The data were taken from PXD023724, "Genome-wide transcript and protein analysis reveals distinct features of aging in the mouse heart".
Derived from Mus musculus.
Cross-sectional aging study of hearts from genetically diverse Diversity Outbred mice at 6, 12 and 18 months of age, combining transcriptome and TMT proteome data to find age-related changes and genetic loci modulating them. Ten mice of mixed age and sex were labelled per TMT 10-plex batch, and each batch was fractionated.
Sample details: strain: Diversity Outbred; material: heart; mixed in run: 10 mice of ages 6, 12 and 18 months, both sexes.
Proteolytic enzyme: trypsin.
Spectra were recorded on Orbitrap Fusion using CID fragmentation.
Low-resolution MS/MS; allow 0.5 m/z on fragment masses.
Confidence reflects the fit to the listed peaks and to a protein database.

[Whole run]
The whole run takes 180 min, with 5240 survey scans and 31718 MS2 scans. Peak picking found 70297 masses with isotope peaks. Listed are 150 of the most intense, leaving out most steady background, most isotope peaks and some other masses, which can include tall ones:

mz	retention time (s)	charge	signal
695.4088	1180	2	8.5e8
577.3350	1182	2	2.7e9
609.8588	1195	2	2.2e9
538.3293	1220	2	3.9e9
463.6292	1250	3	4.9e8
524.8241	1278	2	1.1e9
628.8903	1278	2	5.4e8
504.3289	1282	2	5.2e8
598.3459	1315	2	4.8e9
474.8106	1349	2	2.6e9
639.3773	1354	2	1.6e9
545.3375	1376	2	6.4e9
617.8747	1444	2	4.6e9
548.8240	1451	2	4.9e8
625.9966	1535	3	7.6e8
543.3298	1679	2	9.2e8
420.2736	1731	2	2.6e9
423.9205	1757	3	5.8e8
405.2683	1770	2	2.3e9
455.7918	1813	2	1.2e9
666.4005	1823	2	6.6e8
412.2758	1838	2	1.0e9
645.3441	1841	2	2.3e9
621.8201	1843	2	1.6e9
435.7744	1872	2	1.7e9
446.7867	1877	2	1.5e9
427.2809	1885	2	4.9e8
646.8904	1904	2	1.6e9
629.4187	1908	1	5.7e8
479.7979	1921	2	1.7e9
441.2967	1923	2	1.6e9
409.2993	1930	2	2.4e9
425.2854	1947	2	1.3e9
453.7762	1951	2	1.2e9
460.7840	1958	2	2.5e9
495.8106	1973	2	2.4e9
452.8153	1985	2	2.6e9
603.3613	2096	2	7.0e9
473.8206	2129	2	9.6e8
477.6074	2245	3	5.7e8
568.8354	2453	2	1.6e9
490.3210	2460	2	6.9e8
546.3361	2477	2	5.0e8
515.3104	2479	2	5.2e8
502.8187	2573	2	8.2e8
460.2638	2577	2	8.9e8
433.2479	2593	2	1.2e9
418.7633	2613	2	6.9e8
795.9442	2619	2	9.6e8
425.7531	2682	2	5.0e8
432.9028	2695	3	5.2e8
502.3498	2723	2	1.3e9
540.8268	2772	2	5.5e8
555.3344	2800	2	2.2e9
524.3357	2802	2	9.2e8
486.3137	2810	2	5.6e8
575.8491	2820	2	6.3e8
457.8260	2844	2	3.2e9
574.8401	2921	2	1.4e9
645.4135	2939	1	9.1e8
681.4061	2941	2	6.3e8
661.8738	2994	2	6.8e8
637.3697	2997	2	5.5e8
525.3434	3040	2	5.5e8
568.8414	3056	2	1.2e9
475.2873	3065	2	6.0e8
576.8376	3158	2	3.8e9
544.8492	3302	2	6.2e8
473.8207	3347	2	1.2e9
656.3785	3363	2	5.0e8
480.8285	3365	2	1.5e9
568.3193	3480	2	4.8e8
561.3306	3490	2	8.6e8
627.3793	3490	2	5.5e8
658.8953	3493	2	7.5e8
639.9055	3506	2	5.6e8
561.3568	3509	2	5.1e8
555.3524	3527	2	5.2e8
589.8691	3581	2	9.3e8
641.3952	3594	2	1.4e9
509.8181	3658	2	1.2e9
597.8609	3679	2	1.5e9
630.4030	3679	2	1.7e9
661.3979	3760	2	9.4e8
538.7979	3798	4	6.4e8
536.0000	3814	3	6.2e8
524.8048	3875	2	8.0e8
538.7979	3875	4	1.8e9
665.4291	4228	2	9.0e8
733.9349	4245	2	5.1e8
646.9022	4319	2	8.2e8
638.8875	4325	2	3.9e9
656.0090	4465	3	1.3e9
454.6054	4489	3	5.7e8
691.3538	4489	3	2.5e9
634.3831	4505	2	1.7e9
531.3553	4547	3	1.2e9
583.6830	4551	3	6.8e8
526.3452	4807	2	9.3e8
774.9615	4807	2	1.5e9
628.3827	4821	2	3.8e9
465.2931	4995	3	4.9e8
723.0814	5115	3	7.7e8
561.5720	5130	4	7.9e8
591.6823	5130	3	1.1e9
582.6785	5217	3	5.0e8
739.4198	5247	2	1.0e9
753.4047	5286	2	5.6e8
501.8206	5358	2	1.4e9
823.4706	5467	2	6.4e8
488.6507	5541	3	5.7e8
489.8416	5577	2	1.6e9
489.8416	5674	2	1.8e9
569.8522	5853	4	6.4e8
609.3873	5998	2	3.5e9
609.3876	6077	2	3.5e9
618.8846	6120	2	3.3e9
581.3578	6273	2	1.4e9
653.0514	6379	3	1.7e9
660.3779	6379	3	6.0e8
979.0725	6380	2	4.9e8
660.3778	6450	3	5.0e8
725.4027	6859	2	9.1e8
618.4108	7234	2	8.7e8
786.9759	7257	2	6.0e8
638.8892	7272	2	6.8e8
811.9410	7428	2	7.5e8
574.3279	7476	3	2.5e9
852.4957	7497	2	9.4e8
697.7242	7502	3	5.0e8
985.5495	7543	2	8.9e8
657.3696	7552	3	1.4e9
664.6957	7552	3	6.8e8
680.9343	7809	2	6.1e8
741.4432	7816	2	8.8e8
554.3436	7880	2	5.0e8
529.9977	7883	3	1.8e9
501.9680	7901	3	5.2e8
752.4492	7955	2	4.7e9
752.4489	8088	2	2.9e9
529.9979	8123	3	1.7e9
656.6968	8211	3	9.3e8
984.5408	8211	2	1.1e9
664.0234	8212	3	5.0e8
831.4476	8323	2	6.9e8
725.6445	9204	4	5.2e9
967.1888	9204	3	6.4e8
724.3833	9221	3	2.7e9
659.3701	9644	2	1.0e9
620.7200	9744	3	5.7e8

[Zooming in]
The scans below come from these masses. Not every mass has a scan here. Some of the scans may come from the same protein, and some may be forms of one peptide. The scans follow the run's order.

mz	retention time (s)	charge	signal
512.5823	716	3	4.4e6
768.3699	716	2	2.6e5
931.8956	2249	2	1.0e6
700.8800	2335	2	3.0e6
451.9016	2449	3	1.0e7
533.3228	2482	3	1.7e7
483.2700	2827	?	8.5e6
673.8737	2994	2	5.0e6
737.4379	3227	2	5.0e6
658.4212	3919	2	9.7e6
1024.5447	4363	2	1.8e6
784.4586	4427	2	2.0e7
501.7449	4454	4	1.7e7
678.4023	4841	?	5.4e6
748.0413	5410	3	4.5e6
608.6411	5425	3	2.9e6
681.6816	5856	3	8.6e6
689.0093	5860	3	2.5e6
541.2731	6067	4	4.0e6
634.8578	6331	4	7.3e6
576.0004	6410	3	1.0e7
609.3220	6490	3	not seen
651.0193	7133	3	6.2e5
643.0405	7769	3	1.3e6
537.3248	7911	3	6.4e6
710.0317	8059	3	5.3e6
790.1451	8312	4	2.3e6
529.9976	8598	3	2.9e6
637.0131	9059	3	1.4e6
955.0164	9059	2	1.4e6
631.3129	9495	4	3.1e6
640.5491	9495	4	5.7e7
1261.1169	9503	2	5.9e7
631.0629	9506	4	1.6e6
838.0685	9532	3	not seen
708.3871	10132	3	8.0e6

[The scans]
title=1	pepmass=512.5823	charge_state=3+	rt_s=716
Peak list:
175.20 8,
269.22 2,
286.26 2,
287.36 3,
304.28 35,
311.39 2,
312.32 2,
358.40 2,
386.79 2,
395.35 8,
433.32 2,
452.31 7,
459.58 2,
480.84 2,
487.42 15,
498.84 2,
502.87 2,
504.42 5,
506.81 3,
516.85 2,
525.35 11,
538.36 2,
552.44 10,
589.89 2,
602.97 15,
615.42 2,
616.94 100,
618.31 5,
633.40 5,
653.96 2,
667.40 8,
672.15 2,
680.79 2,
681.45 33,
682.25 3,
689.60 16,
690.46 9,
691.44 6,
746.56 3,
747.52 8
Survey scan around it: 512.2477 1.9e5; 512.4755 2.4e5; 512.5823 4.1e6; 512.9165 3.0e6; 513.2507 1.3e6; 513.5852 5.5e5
Possible sequences:
1. [TMT6plex]-QEMEREAEER [0.99]
Fragment annotation:
175.20 y1+
304.28 y2+
358.40 b1+
395.35 y6++
452.31 b5++
487.42 b2+
504.42 y4+
506.81 p-H2O+++
525.35 y8++
552.44 b7++
616.94 b8++
618.31 b3+
633.40 y5+
681.45 b9++
747.52 b4+

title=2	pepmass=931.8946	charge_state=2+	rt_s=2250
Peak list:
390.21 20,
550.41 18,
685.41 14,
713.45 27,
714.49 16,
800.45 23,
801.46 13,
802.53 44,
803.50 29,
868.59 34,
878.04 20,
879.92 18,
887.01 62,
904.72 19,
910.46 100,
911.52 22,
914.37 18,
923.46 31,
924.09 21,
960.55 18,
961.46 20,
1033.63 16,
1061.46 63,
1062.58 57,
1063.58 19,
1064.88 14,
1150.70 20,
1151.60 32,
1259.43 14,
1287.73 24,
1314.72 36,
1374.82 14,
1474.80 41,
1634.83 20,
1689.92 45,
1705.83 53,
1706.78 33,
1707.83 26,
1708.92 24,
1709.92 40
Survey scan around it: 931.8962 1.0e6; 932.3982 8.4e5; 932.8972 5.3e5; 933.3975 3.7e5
Possible sequences:
1. [TMT6plex]-C[Carbamidomethyl]C[Carbamidomethyl]YSC[Carbamidomethyl]TPQSWER [0.99]
Fragment annotation:
390.21 b1+
550.41 b2+
685.41 a3+
713.45 b3+
714.49 b3+ M+1
800.45 b4+
801.46 b4+ M+1
802.53 y6+
803.50 y6+ M+1
960.55 b5+
1061.46 b6+
1063.58 y8+
1150.70 y9+

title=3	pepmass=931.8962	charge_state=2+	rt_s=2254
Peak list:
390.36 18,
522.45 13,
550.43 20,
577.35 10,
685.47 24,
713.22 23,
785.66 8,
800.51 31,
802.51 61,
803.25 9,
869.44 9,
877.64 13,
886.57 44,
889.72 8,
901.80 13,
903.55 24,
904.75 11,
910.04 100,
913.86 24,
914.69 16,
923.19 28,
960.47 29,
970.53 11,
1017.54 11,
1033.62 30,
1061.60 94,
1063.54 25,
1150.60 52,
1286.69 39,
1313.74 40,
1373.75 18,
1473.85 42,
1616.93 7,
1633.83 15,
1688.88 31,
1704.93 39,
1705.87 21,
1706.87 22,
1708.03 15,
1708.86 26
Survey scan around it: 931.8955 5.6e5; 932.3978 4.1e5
The same precursor as scan 2 and at about the same time. Recurring here: scan 2's b1+, b2+, b4+, b5+, b6+, y6+, y8+ and y9+.
Possible sequences:
1. [TMT6plex]-C[Carbamidomethyl]C[Carbamidomethyl]YSC[Carbamidomethyl]TPQSWER [0.99]
Fragment annotation:
390.36 b1+
522.45 a2+
550.43 b2+
577.35 y4+
685.47 a3+
785.66 y6-NH3+
800.51 b4+
802.51 y6+
886.57 y7-NH3+
903.55 y7+
923.19 p-H2O++
960.47 b5+
1033.62 a6+
1061.60 b6+
1063.54 y8+
1150.60 y9+
1286.69 b8+
1313.74 y10+
1373.75 b9+
1473.85 y11+
1688.88 b11+

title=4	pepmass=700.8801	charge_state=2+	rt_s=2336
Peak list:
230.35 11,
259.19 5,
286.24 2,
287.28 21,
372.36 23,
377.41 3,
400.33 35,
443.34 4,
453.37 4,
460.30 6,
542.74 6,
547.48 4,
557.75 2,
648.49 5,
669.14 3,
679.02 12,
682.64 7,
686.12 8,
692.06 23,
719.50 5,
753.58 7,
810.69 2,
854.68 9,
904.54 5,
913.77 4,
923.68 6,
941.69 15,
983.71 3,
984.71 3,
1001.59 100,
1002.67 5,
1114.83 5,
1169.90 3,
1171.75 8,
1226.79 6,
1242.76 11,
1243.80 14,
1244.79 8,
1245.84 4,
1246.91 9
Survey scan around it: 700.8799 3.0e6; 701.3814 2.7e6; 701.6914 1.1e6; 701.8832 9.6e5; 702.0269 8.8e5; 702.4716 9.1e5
Possible sequences:
1. [TMT6plex]-GLPGQATSPMGR [0.99]
Fragment annotation:
259.19 a1+
287.28 b1+
372.36 a2+
400.33 b2+
443.34 y4-NH3+
460.30 y4+
547.48 y5+
648.49 y6+
682.64 b5+
692.06 p-H2O++
719.50 y7+
753.58 b6+
854.68 b7+
904.54 y9+
923.68 b8-H2O+
941.69 b8+
983.71 y10-H2O+
1001.59 y10+
1002.67 y10+ M+1
1114.83 y11+
1169.90 b10+
1226.79 b11+

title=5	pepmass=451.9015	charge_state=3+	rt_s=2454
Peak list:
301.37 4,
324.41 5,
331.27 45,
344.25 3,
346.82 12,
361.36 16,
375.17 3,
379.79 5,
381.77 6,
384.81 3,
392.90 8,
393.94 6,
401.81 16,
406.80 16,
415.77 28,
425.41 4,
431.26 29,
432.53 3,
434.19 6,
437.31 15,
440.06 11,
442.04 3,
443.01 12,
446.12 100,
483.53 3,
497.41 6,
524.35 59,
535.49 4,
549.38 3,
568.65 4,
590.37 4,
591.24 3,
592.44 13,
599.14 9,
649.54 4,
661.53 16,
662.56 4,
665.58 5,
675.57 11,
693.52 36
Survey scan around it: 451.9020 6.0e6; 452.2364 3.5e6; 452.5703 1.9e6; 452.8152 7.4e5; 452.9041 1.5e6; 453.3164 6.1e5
Possible sequences:
1. [TMT6plex]-AFTGSHYWR [0.99]
Fragment annotation:
301.37 b1+
331.27 y4++
361.36 y2+
406.80 b6-H2O++
415.77 b6++
446.12 p-H2O+++
497.41 b7++
524.35 y3+
549.38 b3+
590.37 b8++
661.53 y4+
662.56 y4+ M+1
675.57 b5-H2O+
693.52 b5+

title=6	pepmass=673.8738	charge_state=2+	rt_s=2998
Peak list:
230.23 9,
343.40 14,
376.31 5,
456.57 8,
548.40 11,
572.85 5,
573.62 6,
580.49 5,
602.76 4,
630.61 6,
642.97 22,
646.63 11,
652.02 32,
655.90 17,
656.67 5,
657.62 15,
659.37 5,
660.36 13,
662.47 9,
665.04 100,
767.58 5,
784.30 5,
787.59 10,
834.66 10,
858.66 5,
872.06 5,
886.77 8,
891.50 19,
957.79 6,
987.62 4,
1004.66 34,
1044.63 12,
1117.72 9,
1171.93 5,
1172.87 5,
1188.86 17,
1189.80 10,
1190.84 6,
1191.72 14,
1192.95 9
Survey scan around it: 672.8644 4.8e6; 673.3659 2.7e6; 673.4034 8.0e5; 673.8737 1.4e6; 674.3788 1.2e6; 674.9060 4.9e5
Possible sequences:
1. [TMT6plex]-LLGGC[Carbamidomethyl]GVASAGR [0.99]
Fragment annotation:
343.40 b1+
456.57 b2+
665.04 p-H2O++
787.59 b6+
834.66 y9+
858.66 a7+
886.77 b7+
891.50 y10+
957.79 b8+
987.62 y11-NH3+
1004.66 y11+
1044.63 b9+
1172.87 b11+

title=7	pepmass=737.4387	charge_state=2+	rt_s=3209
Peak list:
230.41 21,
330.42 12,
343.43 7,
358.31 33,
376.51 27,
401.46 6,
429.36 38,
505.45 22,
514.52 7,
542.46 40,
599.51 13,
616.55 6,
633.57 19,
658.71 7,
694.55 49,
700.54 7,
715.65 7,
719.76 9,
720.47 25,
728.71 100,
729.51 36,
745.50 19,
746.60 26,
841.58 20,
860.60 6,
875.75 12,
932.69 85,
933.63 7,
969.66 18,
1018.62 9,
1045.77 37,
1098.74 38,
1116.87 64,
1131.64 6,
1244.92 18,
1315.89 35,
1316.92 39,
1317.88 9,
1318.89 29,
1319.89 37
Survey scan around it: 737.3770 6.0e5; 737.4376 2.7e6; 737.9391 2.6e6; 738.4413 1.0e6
Possible sequences:
1. [TMT6plex]-QALGELQEK[TMT6plex] [0.99]
Fragment annotation:
330.42 a1+
358.31 b1+
376.51 y1+
401.46 a2+
429.36 b2+
505.45 y2+
514.52 a3+
542.46 b3+
599.51 b4+
616.55 y3-NH3+
633.57 y3+
700.54 a5+
728.71 p-H2O++
746.60 y4+
841.58 b6+
875.75 y5+
932.69 y6+
933.63 y6+ M+1
969.66 b7+
1045.77 y7+
1098.74 b8+
1116.87 y8+

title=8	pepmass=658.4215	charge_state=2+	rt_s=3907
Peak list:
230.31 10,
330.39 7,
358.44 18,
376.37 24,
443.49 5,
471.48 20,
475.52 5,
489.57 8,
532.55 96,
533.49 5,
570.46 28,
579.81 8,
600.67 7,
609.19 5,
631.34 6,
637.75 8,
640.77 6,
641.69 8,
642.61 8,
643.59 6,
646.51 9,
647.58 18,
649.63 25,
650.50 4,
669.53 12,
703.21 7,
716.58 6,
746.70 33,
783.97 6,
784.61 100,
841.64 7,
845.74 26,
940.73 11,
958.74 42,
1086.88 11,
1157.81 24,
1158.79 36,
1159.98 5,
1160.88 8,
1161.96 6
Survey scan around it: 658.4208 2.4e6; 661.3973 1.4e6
Possible sequences:
1. [TMT6plex]-QLVVDGVK[TMT6plex] [0.99]
Fragment annotation:
330.39 a1+
358.44 b1+ or y1-H2O+
376.37 y1+
443.49 a2+
471.48 b2+
475.52 y2+
532.55 y3+
533.49 y3+ M+1
570.46 b3+
647.58 y4+
649.63 p-H2O++
669.53 b4+
746.70 y5+
784.61 b5+
841.64 b6+
845.74 y6+
940.73 b7+
958.74 y7+

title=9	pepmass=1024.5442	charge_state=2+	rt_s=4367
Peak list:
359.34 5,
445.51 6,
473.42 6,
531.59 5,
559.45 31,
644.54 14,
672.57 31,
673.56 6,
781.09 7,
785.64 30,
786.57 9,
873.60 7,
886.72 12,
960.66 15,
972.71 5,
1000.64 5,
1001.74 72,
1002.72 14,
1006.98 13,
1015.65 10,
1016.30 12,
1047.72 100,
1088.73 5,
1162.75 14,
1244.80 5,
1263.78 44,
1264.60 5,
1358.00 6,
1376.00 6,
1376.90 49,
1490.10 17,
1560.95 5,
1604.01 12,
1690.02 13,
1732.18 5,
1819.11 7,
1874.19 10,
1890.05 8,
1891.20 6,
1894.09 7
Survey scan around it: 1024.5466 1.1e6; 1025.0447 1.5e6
Possible sequences:
1. [TMT6plex]-SQNIITDSSSLNAEAIR [0.99]
Fragment annotation:
359.34 y3+
445.51 b2+
531.59 a3+
559.45 y5+ or b3+
644.54 a4+
672.57 b4+
673.56 y6+
785.64 b5+
786.57 y7+
873.60 y8+
886.72 b6+
960.66 y9+
1001.74 b7+
1002.72 b7+ M+1
1015.65 p-H2O++
1047.72 y10+
1088.73 b8+
1162.75 y11+
1244.80 b10-H2O+
1263.78 y12+
1264.60 y12+ M+1
1358.00 b11-H2O+
1376.00 b11+
1376.90 y13+
1490.10 y14+
1560.95 b13+
1604.01 y15+
1690.02 b14+
1732.18 y16+
1874.19 b16+

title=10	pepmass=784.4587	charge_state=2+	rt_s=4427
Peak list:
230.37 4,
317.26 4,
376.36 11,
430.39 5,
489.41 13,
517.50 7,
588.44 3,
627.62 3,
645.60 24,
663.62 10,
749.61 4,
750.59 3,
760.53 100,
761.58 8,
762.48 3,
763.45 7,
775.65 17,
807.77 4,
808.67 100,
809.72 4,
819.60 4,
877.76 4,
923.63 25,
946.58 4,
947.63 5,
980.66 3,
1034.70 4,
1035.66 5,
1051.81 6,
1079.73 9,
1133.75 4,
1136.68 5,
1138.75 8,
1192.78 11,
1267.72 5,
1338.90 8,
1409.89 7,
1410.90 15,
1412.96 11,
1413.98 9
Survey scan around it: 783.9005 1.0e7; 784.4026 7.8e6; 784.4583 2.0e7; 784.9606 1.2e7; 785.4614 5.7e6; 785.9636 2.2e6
Possible sequences:
1. [TMT6plex]-SLSQN[Deamidated]YGVLK[TMT6plex] [0.98]
Fragment annotation:
317.26 b1+
376.36 y1+
430.39 b2+
489.41 y2+ or a3+
517.50 b3+
588.44 y3+
645.60 y4+ or b4+
760.53 b5+
761.58 b5+ M+1
775.65 p-H2O++
808.67 y5+
809.72 y5+ M+1
923.63 y6+ or b6+
980.66 b7+
1034.70 y7-NH3+
1051.81 y7+
1079.73 b8+
1138.75 y8+
1192.78 b9+

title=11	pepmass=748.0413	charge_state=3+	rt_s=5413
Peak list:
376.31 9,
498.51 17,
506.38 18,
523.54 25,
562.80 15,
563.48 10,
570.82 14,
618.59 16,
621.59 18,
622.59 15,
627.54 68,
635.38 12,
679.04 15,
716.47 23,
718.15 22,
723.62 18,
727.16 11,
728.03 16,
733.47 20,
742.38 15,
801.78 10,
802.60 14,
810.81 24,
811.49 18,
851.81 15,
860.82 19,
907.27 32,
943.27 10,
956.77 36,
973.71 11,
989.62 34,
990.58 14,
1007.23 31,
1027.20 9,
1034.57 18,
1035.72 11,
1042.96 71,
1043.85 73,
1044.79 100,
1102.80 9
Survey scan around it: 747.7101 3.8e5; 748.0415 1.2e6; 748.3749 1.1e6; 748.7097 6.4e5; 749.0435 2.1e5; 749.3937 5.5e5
Possible sequences:
1. [TMT6plex]-TVGC[Carbamidomethyl]VAGDEESYTVFK[TMT6plex] + a sodium ion in place of a proton (+21.982 Da) (site open) [0.90]
Fragment annotation:
376.31 y1+
506.38 y2-NH3+
523.54 y2+
570.82 b9++
627.54 y8++
635.38 b10++
679.04 b11++
723.62 y4+
742.38 p-H2O+++
851.81 b14-H2O++
860.82 b14++
907.27 y14++
956.77 y15++
973.71 y6+
989.62 b8+
990.58 b8+ M+1
1102.80 y7+

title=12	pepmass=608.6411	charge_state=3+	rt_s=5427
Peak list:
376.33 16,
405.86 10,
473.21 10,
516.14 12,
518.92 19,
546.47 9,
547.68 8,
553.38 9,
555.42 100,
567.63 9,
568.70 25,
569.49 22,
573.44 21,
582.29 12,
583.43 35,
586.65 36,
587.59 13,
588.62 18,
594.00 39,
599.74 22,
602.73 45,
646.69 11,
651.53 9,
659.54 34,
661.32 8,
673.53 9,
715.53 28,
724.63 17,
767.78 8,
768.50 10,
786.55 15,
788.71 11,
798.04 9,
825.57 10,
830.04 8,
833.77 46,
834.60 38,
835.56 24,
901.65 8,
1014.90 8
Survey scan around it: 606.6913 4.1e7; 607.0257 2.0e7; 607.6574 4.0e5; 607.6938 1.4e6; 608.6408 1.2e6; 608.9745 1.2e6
Possible sequences:
1. [TMT6plex]-GWLEAVEEPTQTGR + a sodium ion in place of a proton (+21.982 Da) (site open) [0.25]
2. [TMT6plex]-QTEASSRQTETSNR [0.10]
Fragment annotation (best match):
405.86 y7++
473.21 b2+
555.42 y10++
583.43 b8++
586.65 b3+
587.59 b3+ M+1
602.73 p-H2O+++
659.54 y6+
673.53 b10-H2O++
715.53 b4+
768.50 b5-H2O+
786.55 b5+
825.57 b13++

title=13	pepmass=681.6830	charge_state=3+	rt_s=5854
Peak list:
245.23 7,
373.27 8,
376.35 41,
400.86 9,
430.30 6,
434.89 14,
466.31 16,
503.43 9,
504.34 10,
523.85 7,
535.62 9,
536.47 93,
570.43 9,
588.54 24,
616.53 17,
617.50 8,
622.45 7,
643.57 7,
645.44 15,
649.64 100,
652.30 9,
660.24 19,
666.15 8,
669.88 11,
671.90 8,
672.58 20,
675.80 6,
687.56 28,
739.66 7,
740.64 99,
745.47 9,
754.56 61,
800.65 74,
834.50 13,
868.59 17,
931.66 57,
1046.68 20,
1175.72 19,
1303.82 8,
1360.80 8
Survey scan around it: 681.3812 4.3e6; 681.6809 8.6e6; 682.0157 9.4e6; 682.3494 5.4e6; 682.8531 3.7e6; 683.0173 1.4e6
Possible sequences:
1. [TMT6plex]-TGDIALMDEQGFC[Carbamidomethyl]K[TMT6plex] [0.99]
Fragment annotation:
376.35 y1+
400.86 b6++
434.89 y5++
466.31 b7++
503.43 b3+
523.85 b8++
536.47 y2+
588.54 b9++ or a4+
616.53 b4+
617.50 b4+ M+1
622.45 y8++
643.57 b10-H2O++
652.30 b10++
669.88 y9-H2O++
671.90 b11-H2O++
675.80 p-H2O+++
687.56 b5+
740.64 y4+
745.47 b12-H2O++
754.56 b12++
800.65 b6+
834.50 b13++
868.59 y5+
931.66 b7+
1046.68 b8+
1175.72 b9+
1303.82 b10+
1360.80 b11+

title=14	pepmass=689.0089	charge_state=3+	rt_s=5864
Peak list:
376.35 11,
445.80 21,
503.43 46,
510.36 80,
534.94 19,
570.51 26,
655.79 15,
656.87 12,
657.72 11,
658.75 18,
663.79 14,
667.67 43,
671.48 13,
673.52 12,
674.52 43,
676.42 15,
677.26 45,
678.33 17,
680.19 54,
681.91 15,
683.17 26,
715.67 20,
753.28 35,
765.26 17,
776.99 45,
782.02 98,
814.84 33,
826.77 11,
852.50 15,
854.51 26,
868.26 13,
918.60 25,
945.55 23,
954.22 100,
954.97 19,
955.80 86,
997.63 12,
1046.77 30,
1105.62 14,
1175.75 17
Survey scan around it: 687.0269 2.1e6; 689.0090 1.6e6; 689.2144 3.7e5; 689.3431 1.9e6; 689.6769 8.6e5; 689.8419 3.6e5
Possible sequences: no peptide assigned

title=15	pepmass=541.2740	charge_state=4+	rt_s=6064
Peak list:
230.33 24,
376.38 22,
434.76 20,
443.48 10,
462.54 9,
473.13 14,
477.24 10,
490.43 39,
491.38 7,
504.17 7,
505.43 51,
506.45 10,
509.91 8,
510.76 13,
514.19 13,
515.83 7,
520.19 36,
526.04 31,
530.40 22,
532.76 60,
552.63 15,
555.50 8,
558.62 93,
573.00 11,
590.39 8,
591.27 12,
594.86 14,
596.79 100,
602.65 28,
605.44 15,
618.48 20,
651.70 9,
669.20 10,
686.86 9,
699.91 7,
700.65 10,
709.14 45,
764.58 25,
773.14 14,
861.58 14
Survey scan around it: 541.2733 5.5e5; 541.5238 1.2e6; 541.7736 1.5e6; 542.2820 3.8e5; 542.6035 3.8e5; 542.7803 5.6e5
Possible sequences:
1. [TMT6plex]-FQIQDISVETEDNK[TMT6plex], carrying a calcium ion in place of two protons (+37.947 Da) at an undetermined site [0.90]
Fragment annotation:
376.38 y1+
490.43 y2+
491.38 y2+ M+1
505.43 b2+
506.45 b2+ M+1
590.39 a3+
594.86 y8++
605.44 y3+
618.48 b3+
651.70 y9++
699.91 y10-H2O++
709.14 y10++
773.14 y11++
861.58 b5+

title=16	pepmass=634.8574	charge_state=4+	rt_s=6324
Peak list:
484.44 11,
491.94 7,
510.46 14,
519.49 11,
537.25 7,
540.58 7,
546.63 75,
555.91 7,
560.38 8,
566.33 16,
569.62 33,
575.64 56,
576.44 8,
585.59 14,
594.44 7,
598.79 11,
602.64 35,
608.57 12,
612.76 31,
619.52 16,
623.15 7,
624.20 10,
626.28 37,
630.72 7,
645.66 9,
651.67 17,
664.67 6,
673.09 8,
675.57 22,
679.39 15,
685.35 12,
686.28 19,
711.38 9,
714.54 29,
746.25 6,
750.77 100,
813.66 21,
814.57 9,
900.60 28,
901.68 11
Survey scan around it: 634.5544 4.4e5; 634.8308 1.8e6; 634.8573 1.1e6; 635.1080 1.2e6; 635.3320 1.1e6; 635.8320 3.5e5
Possible sequences:
1. [TMT6plex]-LRVTGPEGALFEHSVETPLVR [0.99]
Fragment annotation:
484.44 y4+
491.94 b7++
546.63 b13+++
555.91 b9++
585.59 y5+
612.76 b10++
686.28 b11++
714.54 y6+
750.77 b12++
813.66 y7+
814.57 y7+ M+1
900.60 y8+
901.68 y8+ M+1

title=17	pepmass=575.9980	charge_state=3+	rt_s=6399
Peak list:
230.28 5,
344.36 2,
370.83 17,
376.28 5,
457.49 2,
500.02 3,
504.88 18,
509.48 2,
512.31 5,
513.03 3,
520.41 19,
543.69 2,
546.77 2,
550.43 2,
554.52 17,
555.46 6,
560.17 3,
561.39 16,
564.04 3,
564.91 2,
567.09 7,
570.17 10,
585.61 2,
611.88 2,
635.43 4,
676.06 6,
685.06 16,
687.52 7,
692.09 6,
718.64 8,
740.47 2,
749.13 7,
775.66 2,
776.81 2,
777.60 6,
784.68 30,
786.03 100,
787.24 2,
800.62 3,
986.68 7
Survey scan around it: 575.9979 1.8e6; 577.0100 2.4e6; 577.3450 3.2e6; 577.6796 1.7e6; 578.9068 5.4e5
Possible sequences: not identified

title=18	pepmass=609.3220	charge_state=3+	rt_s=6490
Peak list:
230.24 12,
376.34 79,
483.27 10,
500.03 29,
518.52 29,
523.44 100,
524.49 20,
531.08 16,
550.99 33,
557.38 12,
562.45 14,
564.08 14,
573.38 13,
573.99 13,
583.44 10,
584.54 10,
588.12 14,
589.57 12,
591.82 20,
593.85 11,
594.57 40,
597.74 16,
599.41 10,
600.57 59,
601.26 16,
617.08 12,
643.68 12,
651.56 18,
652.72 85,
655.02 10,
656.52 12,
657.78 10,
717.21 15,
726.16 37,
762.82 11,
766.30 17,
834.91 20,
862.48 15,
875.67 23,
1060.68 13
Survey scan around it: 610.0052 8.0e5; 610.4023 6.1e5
Possible sequences:
1. SAPDFTATAVVDGAFK[TMT6plex] [0.99]
Fragment annotation:
376.34 y1+
518.52 y8++
523.44 y2+
524.49 y2+ M+1
531.08 b11++
594.57 y3+
617.08 b13++
651.56 y4+
652.72 b14++
655.02 y11++
726.16 b15++
834.91 y14++
862.48 b9+
1060.68 b11+

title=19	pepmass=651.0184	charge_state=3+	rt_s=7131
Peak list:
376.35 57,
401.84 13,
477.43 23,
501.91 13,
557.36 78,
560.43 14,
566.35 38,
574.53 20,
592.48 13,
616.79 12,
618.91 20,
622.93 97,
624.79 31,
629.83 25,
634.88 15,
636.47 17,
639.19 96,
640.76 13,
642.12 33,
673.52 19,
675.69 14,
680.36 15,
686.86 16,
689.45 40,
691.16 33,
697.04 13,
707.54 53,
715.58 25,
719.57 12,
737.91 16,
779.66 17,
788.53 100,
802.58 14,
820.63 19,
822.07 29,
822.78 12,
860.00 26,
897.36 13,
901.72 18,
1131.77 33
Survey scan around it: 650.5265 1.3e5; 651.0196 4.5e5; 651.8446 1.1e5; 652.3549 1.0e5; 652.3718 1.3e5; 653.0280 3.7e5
Possible sequences:
1. [TMT6plex]-LDGTVWTEIDDTK[TMT6plex] [0.99]
Fragment annotation:
376.35 y1+
477.43 y2+
501.91 b7++
557.36 b8-H2O++
566.35 b8++
574.53 y3-H2O+
592.48 y3+
618.91 y8++
622.93 b9++
680.36 b10++
707.54 y4+
715.58 b5+
737.91 b11++
779.66 b12-H2O++
788.53 b12++
802.58 y5-H2O+
820.63 y5+
901.72 b6+
1131.77 b8+

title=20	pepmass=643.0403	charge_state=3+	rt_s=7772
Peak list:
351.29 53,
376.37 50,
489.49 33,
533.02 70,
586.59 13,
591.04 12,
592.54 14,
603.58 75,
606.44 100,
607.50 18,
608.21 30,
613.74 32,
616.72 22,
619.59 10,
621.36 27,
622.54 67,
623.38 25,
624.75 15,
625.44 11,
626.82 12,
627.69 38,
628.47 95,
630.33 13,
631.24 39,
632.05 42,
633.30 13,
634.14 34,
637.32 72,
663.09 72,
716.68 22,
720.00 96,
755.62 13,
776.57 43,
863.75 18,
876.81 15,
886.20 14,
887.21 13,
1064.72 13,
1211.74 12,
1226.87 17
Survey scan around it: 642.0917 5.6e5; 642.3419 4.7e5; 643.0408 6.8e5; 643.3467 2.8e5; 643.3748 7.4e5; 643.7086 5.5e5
Possible sequences:
1. [TMT6plex]-RTVDFSEFLNIK[TMT6plex] [0.99]
Fragment annotation:
351.29 b4++
376.37 y1+
489.49 y2+
533.02 b7++
586.59 b3+
603.58 y3+
606.44 b8++
637.32 p-H2O+++
663.09 b9++
716.68 y4+
720.00 b10++
776.57 b11++
863.75 y5+
1064.72 b7+
1211.74 b8+
1226.87 y8+

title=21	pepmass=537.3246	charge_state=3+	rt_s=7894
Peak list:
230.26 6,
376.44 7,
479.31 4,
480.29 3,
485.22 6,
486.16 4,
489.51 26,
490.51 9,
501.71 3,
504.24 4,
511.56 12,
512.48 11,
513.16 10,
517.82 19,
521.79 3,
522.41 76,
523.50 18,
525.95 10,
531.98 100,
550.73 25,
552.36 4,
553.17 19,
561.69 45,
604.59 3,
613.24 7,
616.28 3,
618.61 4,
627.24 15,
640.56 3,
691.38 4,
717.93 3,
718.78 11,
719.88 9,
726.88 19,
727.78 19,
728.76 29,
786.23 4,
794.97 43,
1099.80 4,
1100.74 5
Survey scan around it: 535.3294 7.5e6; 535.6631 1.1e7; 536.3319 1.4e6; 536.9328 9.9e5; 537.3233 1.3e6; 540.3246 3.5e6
Possible sequences: not identified

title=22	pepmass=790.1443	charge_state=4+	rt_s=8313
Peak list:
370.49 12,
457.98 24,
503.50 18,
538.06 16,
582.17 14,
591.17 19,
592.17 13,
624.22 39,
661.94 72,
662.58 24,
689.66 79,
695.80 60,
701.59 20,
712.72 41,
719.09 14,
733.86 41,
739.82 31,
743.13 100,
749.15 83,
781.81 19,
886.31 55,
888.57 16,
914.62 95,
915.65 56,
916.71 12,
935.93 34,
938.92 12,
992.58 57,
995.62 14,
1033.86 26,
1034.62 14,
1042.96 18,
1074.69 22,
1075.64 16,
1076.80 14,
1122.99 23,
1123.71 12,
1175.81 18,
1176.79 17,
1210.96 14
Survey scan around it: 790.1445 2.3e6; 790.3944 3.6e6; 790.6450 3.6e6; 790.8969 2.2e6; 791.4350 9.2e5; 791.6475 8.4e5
Possible sequences:
1. [TMT6plex]-AGHPFMWN[Deamidated]EHLGYVLTC[Carbamidomethyl]PSNLGTGLR [0.80]
Fragment annotation:
370.49 b5++
457.98 y9++
503.50 y5+
538.06 y10++
591.17 b13+++
624.22 b14+++
661.94 b15+++
701.59 y19+++
739.82 b5+
749.15 b17+++
886.31 b13++
914.62 y9+
915.65 y9+ M+1
935.93 b14++
938.92 b23+++
995.62 b25+++
1033.86 b16-H2O++
1042.96 b16++ or y19-H2O++
1074.69 y10+
1075.64 y10+ M+1
1122.99 b17++
1175.81 y11+
1176.79 y11+ M+1

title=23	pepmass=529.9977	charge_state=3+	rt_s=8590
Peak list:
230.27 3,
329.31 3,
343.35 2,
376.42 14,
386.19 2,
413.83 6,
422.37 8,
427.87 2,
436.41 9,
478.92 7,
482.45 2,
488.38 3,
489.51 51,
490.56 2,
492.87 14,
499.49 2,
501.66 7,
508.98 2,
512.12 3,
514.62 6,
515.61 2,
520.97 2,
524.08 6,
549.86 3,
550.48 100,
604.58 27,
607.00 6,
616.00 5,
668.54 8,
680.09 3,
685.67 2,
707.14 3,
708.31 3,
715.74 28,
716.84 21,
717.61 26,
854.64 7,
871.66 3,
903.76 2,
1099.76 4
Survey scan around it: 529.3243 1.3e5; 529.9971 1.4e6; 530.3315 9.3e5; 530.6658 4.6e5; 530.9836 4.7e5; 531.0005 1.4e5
Possible sequences:
1. [TMT6plex]-RLWWLDLK[TMT6plex] [0.99]
Fragment annotation:
343.35 b3++
376.42 y1+
436.41 b4++
489.51 y2+
490.56 y2+ M+1
492.87 b5++
499.49 b2+
550.48 b6++
604.58 y3+
607.00 b7++
668.54 b3-NH3+
685.67 b3+
717.61 y4+
854.64 b4-NH3+
871.66 b4+
903.76 y5+
1099.76 b6+

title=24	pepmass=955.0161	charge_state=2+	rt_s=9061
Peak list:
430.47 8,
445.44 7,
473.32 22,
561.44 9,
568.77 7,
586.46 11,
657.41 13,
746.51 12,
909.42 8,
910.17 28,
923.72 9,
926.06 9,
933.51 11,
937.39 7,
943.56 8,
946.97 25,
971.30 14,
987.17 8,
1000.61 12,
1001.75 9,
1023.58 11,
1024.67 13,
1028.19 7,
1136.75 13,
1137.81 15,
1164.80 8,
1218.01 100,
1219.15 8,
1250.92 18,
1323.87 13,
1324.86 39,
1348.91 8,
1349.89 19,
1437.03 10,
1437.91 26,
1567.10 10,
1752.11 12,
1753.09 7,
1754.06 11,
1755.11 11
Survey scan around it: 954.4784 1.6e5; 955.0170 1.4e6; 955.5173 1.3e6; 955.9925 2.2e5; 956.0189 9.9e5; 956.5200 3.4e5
Possible sequences:
1. [TMT6plex]-NEIC[Carbamidomethyl]YNILVLC[Carbamidomethyl]LR [0.99]
Fragment annotation:
430.47 y3-H2O+
445.44 a2+
473.32 b2+
561.44 y4+
586.46 b3+
746.51 b4+
909.42 b5+
946.97 p-NH3++
1000.61 y8+
1001.75 y8+ M+1
1023.58 b6+
1136.75 b7+
1323.87 y10+
1348.91 b9+
1437.03 y11+

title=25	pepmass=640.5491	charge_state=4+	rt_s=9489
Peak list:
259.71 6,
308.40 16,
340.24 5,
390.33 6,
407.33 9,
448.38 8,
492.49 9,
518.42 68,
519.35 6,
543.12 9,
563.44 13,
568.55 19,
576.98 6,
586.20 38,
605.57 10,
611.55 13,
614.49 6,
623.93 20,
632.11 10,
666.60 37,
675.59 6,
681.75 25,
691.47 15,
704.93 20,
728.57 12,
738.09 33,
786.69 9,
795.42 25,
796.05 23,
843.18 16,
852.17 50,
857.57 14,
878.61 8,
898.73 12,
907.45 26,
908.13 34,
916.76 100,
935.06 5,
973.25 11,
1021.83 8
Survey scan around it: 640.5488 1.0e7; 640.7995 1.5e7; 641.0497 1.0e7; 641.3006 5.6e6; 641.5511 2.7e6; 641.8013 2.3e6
Possible sequences:
1. [TMT6plex]-C[Carbamidomethyl]QPLELDGLGFEELQDLC[Carbamidomethyl]R, carrying a calcium ion in place of two protons (+37.947 Da) at an undetermined site [0.90]
Fragment annotation:
259.71 b2++
308.40 b3++
390.33 b1+
448.38 y3+
518.42 b2+
519.35 b2+ M+1
563.44 y4+
691.47 y5+
728.57 b4+
738.09 y12++
795.42 y13++
843.18 y14-H2O++
852.17 y14++
857.57 b5+
878.61 b13++
916.76 y15++
935.06 b14++
973.25 y16++
1021.83 y17++

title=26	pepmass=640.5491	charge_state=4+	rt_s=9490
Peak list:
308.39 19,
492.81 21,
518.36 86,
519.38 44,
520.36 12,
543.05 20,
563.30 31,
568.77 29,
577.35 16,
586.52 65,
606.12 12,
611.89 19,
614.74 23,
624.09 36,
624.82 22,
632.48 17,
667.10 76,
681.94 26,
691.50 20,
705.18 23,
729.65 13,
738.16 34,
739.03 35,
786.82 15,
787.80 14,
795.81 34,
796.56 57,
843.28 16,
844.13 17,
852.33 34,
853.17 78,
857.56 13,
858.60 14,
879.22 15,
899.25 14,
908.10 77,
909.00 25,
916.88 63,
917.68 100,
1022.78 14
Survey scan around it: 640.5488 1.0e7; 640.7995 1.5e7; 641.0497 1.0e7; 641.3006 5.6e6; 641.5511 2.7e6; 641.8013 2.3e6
Possible sequences:
1. [TMT6plex]-C[Carbamidomethyl]QPLELDGLGFEELQDLC[Carbamidomethyl]R and a calcium ion in place of two protons (+37.947 Da), position not fixed by the fragments [0.40]
Fragment annotation:
308.39 b3++
518.36 b2+
563.30 y4+
624.09 y9++
691.50 y5+
738.16 y12++
795.81 y13++
852.33 y14++
857.56 b5+
916.88 y15++

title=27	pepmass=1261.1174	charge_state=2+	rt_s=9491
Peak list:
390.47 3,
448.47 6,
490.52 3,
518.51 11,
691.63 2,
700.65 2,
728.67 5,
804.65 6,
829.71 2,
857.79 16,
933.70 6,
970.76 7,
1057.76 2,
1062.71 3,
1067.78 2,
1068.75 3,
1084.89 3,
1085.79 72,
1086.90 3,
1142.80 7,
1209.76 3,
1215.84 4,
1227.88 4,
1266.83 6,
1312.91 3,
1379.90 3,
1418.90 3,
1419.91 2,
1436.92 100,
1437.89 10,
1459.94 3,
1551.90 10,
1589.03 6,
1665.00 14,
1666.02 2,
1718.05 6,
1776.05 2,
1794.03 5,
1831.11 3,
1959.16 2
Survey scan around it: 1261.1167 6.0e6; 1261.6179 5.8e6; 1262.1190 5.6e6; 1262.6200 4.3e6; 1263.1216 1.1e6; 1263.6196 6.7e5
Against scan 25, the neutral mass is about 37.95 Da lighter. The peaks in common include that scan's b1+, b2+, b4+, b5+, y3+ and y5+.
Possible sequences:
1. [TMT6plex]-C[Carbamidomethyl]QPLELDGLGFEELQDLC[Carbamidomethyl]R [0.99]
Fragment annotation:
390.47 b1+
448.47 y3+
490.52 a2+
518.51 b2+
691.63 y5+
700.65 a4+
728.67 b4+
804.65 y6+
829.71 a5+
857.79 b5+
933.70 y7+
970.76 b6+
1057.76 a7+
1062.71 y8+
1067.78 b7-H2O+
1068.75 b7-NH3+
1085.79 b7+
1086.90 b7+ M+1
1142.80 b8+
1209.76 y9+
1227.88 a9+
1266.83 y10+
1312.91 b10+
1379.90 y11+
1418.90 y12-H2O+
1436.92 y12+
1437.89 y12+ M+1
1459.94 b11+
1551.90 y13+
1589.03 b12+
1665.00 y14+
1666.02 y14+ M+1
1718.05 b13+
1776.05 y15-H2O+
1794.03 y15+
1831.11 b14+
1959.16 b15+

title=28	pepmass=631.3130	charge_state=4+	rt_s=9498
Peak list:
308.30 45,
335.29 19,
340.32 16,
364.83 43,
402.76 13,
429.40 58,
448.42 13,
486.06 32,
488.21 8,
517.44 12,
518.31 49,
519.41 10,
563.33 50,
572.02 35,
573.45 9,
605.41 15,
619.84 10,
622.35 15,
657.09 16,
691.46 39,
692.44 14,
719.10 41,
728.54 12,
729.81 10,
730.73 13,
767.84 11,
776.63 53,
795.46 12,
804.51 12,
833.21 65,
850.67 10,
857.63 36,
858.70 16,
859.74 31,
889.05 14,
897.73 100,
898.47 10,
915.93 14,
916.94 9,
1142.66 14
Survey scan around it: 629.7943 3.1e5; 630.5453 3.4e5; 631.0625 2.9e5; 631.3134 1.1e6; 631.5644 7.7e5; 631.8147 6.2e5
Possible sequences:
1. [TMT6plex]-C[Carbamidomethyl]QPLELDGLGFEELQDLC[Carbamidomethyl]R via the M+1 peak [0.99]
Fragment annotation:
308.30 b3++
335.29 y2+
364.83 b4++
402.76 y6++
448.42 y3+
486.06 b6++
518.31 b2+
519.41 b2+ M+1
563.33 y4+
572.02 b8++
605.41 y9++
657.09 b10++
691.46 y5+
692.44 y5+ M+1
719.10 y12++
728.54 b4+
730.73 b11++
776.63 y13++
804.51 y6+
833.21 y14++
850.67 b13-H2O++
857.63 b5+
858.70 b5+ M+1
859.74 b13++
897.73 y15++
915.93 b14++
1142.66 b8+

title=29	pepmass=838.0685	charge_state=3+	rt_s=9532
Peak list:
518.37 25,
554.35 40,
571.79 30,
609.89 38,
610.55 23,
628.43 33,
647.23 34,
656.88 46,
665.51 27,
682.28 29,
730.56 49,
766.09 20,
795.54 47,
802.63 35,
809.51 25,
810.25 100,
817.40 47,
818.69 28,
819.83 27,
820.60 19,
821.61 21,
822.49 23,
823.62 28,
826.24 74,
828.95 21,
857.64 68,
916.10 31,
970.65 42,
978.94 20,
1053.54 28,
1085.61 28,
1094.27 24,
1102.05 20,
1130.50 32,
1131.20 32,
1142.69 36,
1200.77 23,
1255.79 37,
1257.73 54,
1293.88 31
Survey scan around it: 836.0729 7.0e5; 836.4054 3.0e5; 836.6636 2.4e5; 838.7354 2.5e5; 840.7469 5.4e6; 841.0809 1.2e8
Relative to scan 27, this peptide measures about 9.04 Da lighter. Recurring here: that scan's b2+, b5+, b6+, b7+ and b8+. Shifted by that mass: scan 27's y5+ to 682.28, y6+ to 795.54, y8+ to 1053.54, y9+ to 1200.77, y10+ to 1257.73.
Possible sequences:
1. [TMT6plex]-C[Carbamidomethyl]QPLELDGLGFEELQDLC[Trioxidation]R [0.85]
Fragment annotation:
518.37 b2+
554.35 y4+
628.43 b9++
656.88 b10++
665.51 y5-NH3+
682.28 y5+
730.56 b11++
795.54 y6+
857.64 b5+
916.10 b14++
970.65 b6+
1053.54 y8+
1085.61 b7+
1094.27 b17++
1142.69 b8+
1200.77 y9+
1255.79 b9+
1257.73 y10+

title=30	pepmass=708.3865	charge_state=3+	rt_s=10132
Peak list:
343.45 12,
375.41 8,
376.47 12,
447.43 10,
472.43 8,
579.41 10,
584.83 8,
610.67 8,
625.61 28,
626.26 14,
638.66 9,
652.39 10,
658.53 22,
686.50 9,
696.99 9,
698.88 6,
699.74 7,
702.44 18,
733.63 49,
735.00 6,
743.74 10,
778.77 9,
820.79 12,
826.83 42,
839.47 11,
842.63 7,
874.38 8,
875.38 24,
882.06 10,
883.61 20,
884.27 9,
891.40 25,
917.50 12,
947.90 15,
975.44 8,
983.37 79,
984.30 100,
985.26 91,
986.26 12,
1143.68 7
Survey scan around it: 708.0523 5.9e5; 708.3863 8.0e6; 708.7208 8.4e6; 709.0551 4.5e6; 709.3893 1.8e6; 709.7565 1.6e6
Possible sequences: no peptide assigned

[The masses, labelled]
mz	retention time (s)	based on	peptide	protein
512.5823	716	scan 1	[TMT6plex]-QEMEREAEER	Tnni3
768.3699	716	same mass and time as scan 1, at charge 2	[TMT6plex]-QEMEREAEER	Tnni3
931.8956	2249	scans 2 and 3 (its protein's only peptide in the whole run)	[TMT6plex]-C[Carbamidomethyl]C[Carbamidomethyl]YSC[Carbamidomethyl]TPQSWER	Gpam (rests on one peptide)
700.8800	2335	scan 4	[TMT6plex]-GLPGQATSPMGR	Coq8a
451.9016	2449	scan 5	[TMT6plex]-AFTGSHYWR	Hpx
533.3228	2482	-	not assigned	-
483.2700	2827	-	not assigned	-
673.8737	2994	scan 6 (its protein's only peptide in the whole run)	[TMT6plex]-LLGGC[Carbamidomethyl]GVASAGR	Tns2 (rests on one peptide)
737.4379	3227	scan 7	[TMT6plex]-QALGELQEK[TMT6plex]	Flad1
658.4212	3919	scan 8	[TMT6plex]-QLVVDGVK[TMT6plex]	Ckm
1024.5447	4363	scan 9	[TMT6plex]-SQNIITDSSSLNAEAIR	Sptbn1
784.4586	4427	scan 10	[TMT6plex]-SLSQN[Deamidated]YGVLK[TMT6plex]	Prdx2
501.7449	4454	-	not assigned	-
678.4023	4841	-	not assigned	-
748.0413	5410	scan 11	[TMT6plex]-TVGC[Carbamidomethyl]VAGDEESYTVFK[TMT6plex] plus a sodium ion in place of a proton (+21.982 Da), site not determined	Ckm
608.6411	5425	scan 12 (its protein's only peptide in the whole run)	[TMT6plex]-GWLEAVEEPTQTGR + a sodium ion in place of a proton (+21.982 Da) (site open) (only a guess)	Cand2, if the peptide is right (rests on one peptide)
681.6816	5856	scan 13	[TMT6plex]-TGDIALMDEQGFC[Carbamidomethyl]K[TMT6plex]	Acsf2
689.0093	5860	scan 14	not assigned	-
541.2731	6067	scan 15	[TMT6plex]-FQIQDISVETEDNK[TMT6plex] with a calcium ion in place of two protons (+37.947 Da) (unlocalised)	Sptbn1
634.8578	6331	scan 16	[TMT6plex]-LRVTGPEGALFEHSVETPLVR	Sgcg
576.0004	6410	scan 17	not assigned	-
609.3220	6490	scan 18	SAPDFTATAVVDGAFK[TMT6plex]	Prdx2
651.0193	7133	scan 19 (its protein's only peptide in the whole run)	[TMT6plex]-LDGTVWTEIDDTK[TMT6plex]	Daam1 (rests on one peptide)
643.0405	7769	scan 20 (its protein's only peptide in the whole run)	[TMT6plex]-RTVDFSEFLNIK[TMT6plex]	Itgb1bp2 (rests on one peptide)
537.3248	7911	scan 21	not assigned	-
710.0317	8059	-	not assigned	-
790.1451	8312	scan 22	[TMT6plex]-AGHPFMWN[Deamidated]EHLGYVLTC[Carbamidomethyl]PSNLGTGLR (uncertain)	Ckm, if the peptide is right
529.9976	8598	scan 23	[TMT6plex]-RLWWLDLK[TMT6plex]	Hpx
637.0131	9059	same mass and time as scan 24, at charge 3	[TMT6plex]-NEIC[Carbamidomethyl]YNILVLC[Carbamidomethyl]LR	Coq8a
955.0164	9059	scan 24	[TMT6plex]-NEIC[Carbamidomethyl]YNILVLC[Carbamidomethyl]LR	Coq8a
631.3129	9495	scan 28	[TMT6plex]-C[Carbamidomethyl]QPLELDGLGFEELQDLC[Carbamidomethyl]R via the M+1 peak	Tnni3
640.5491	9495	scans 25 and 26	[TMT6plex]-C[Carbamidomethyl]QPLELDGLGFEELQDLC[Carbamidomethyl]R + a calcium ion in place of two protons (+37.947 Da) (site open)	Tnni3
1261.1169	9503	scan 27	[TMT6plex]-C[Carbamidomethyl]QPLELDGLGFEELQDLC[Carbamidomethyl]R	Tnni3
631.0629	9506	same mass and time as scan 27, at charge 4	[TMT6plex]-C[Carbamidomethyl]QPLELDGLGFEELQDLC[Carbamidomethyl]R	Tnni3
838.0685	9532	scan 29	[TMT6plex]-C[Carbamidomethyl]QPLELDGLGFEELQDLC[Trioxidation]R	Tnni3
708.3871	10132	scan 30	not assigned	-

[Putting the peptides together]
- Scans 1, 25, 27, 28 and 29: 2 peptides of Troponin I, cardiac muscle (Tnni3, P48787). These scans cover residues 60-69 and 81-99 of its 211 residues. Scan 26 may belong here too.
- Scans 4 and 24: 2 peptides of Atypical kinase COQ8A, mitochondrial (Coq8a, Q60936). These scans cover residues 126-137 and 462-474 of its 645 residues.
- Scans 5 and 23: 2 peptides of Hemopexin (Hpx, Q91X72). These scans cover residues 274-282 and 377-384 of its 460 residues.
- Scans 8 and 11: 2 peptides of Creatine kinase M-type (Ckm, P07310). These scans cover residues 71-86 and 351-358 of its 381 residues. Scan 22 may belong here too.
- Scans 9 and 15: 2 peptides of Spectrin beta chain, non-erythrocytic 1 (Sptbn1, Q62261). These scans cover residues 157-170 and 1548-1564 of its 2363 residues.
- Scans 10 and 18: 2 peptides of Peroxiredoxin-2 (Prdx2, Q61171). These scans cover residues 11-26 and 110-119 of its 198 residues.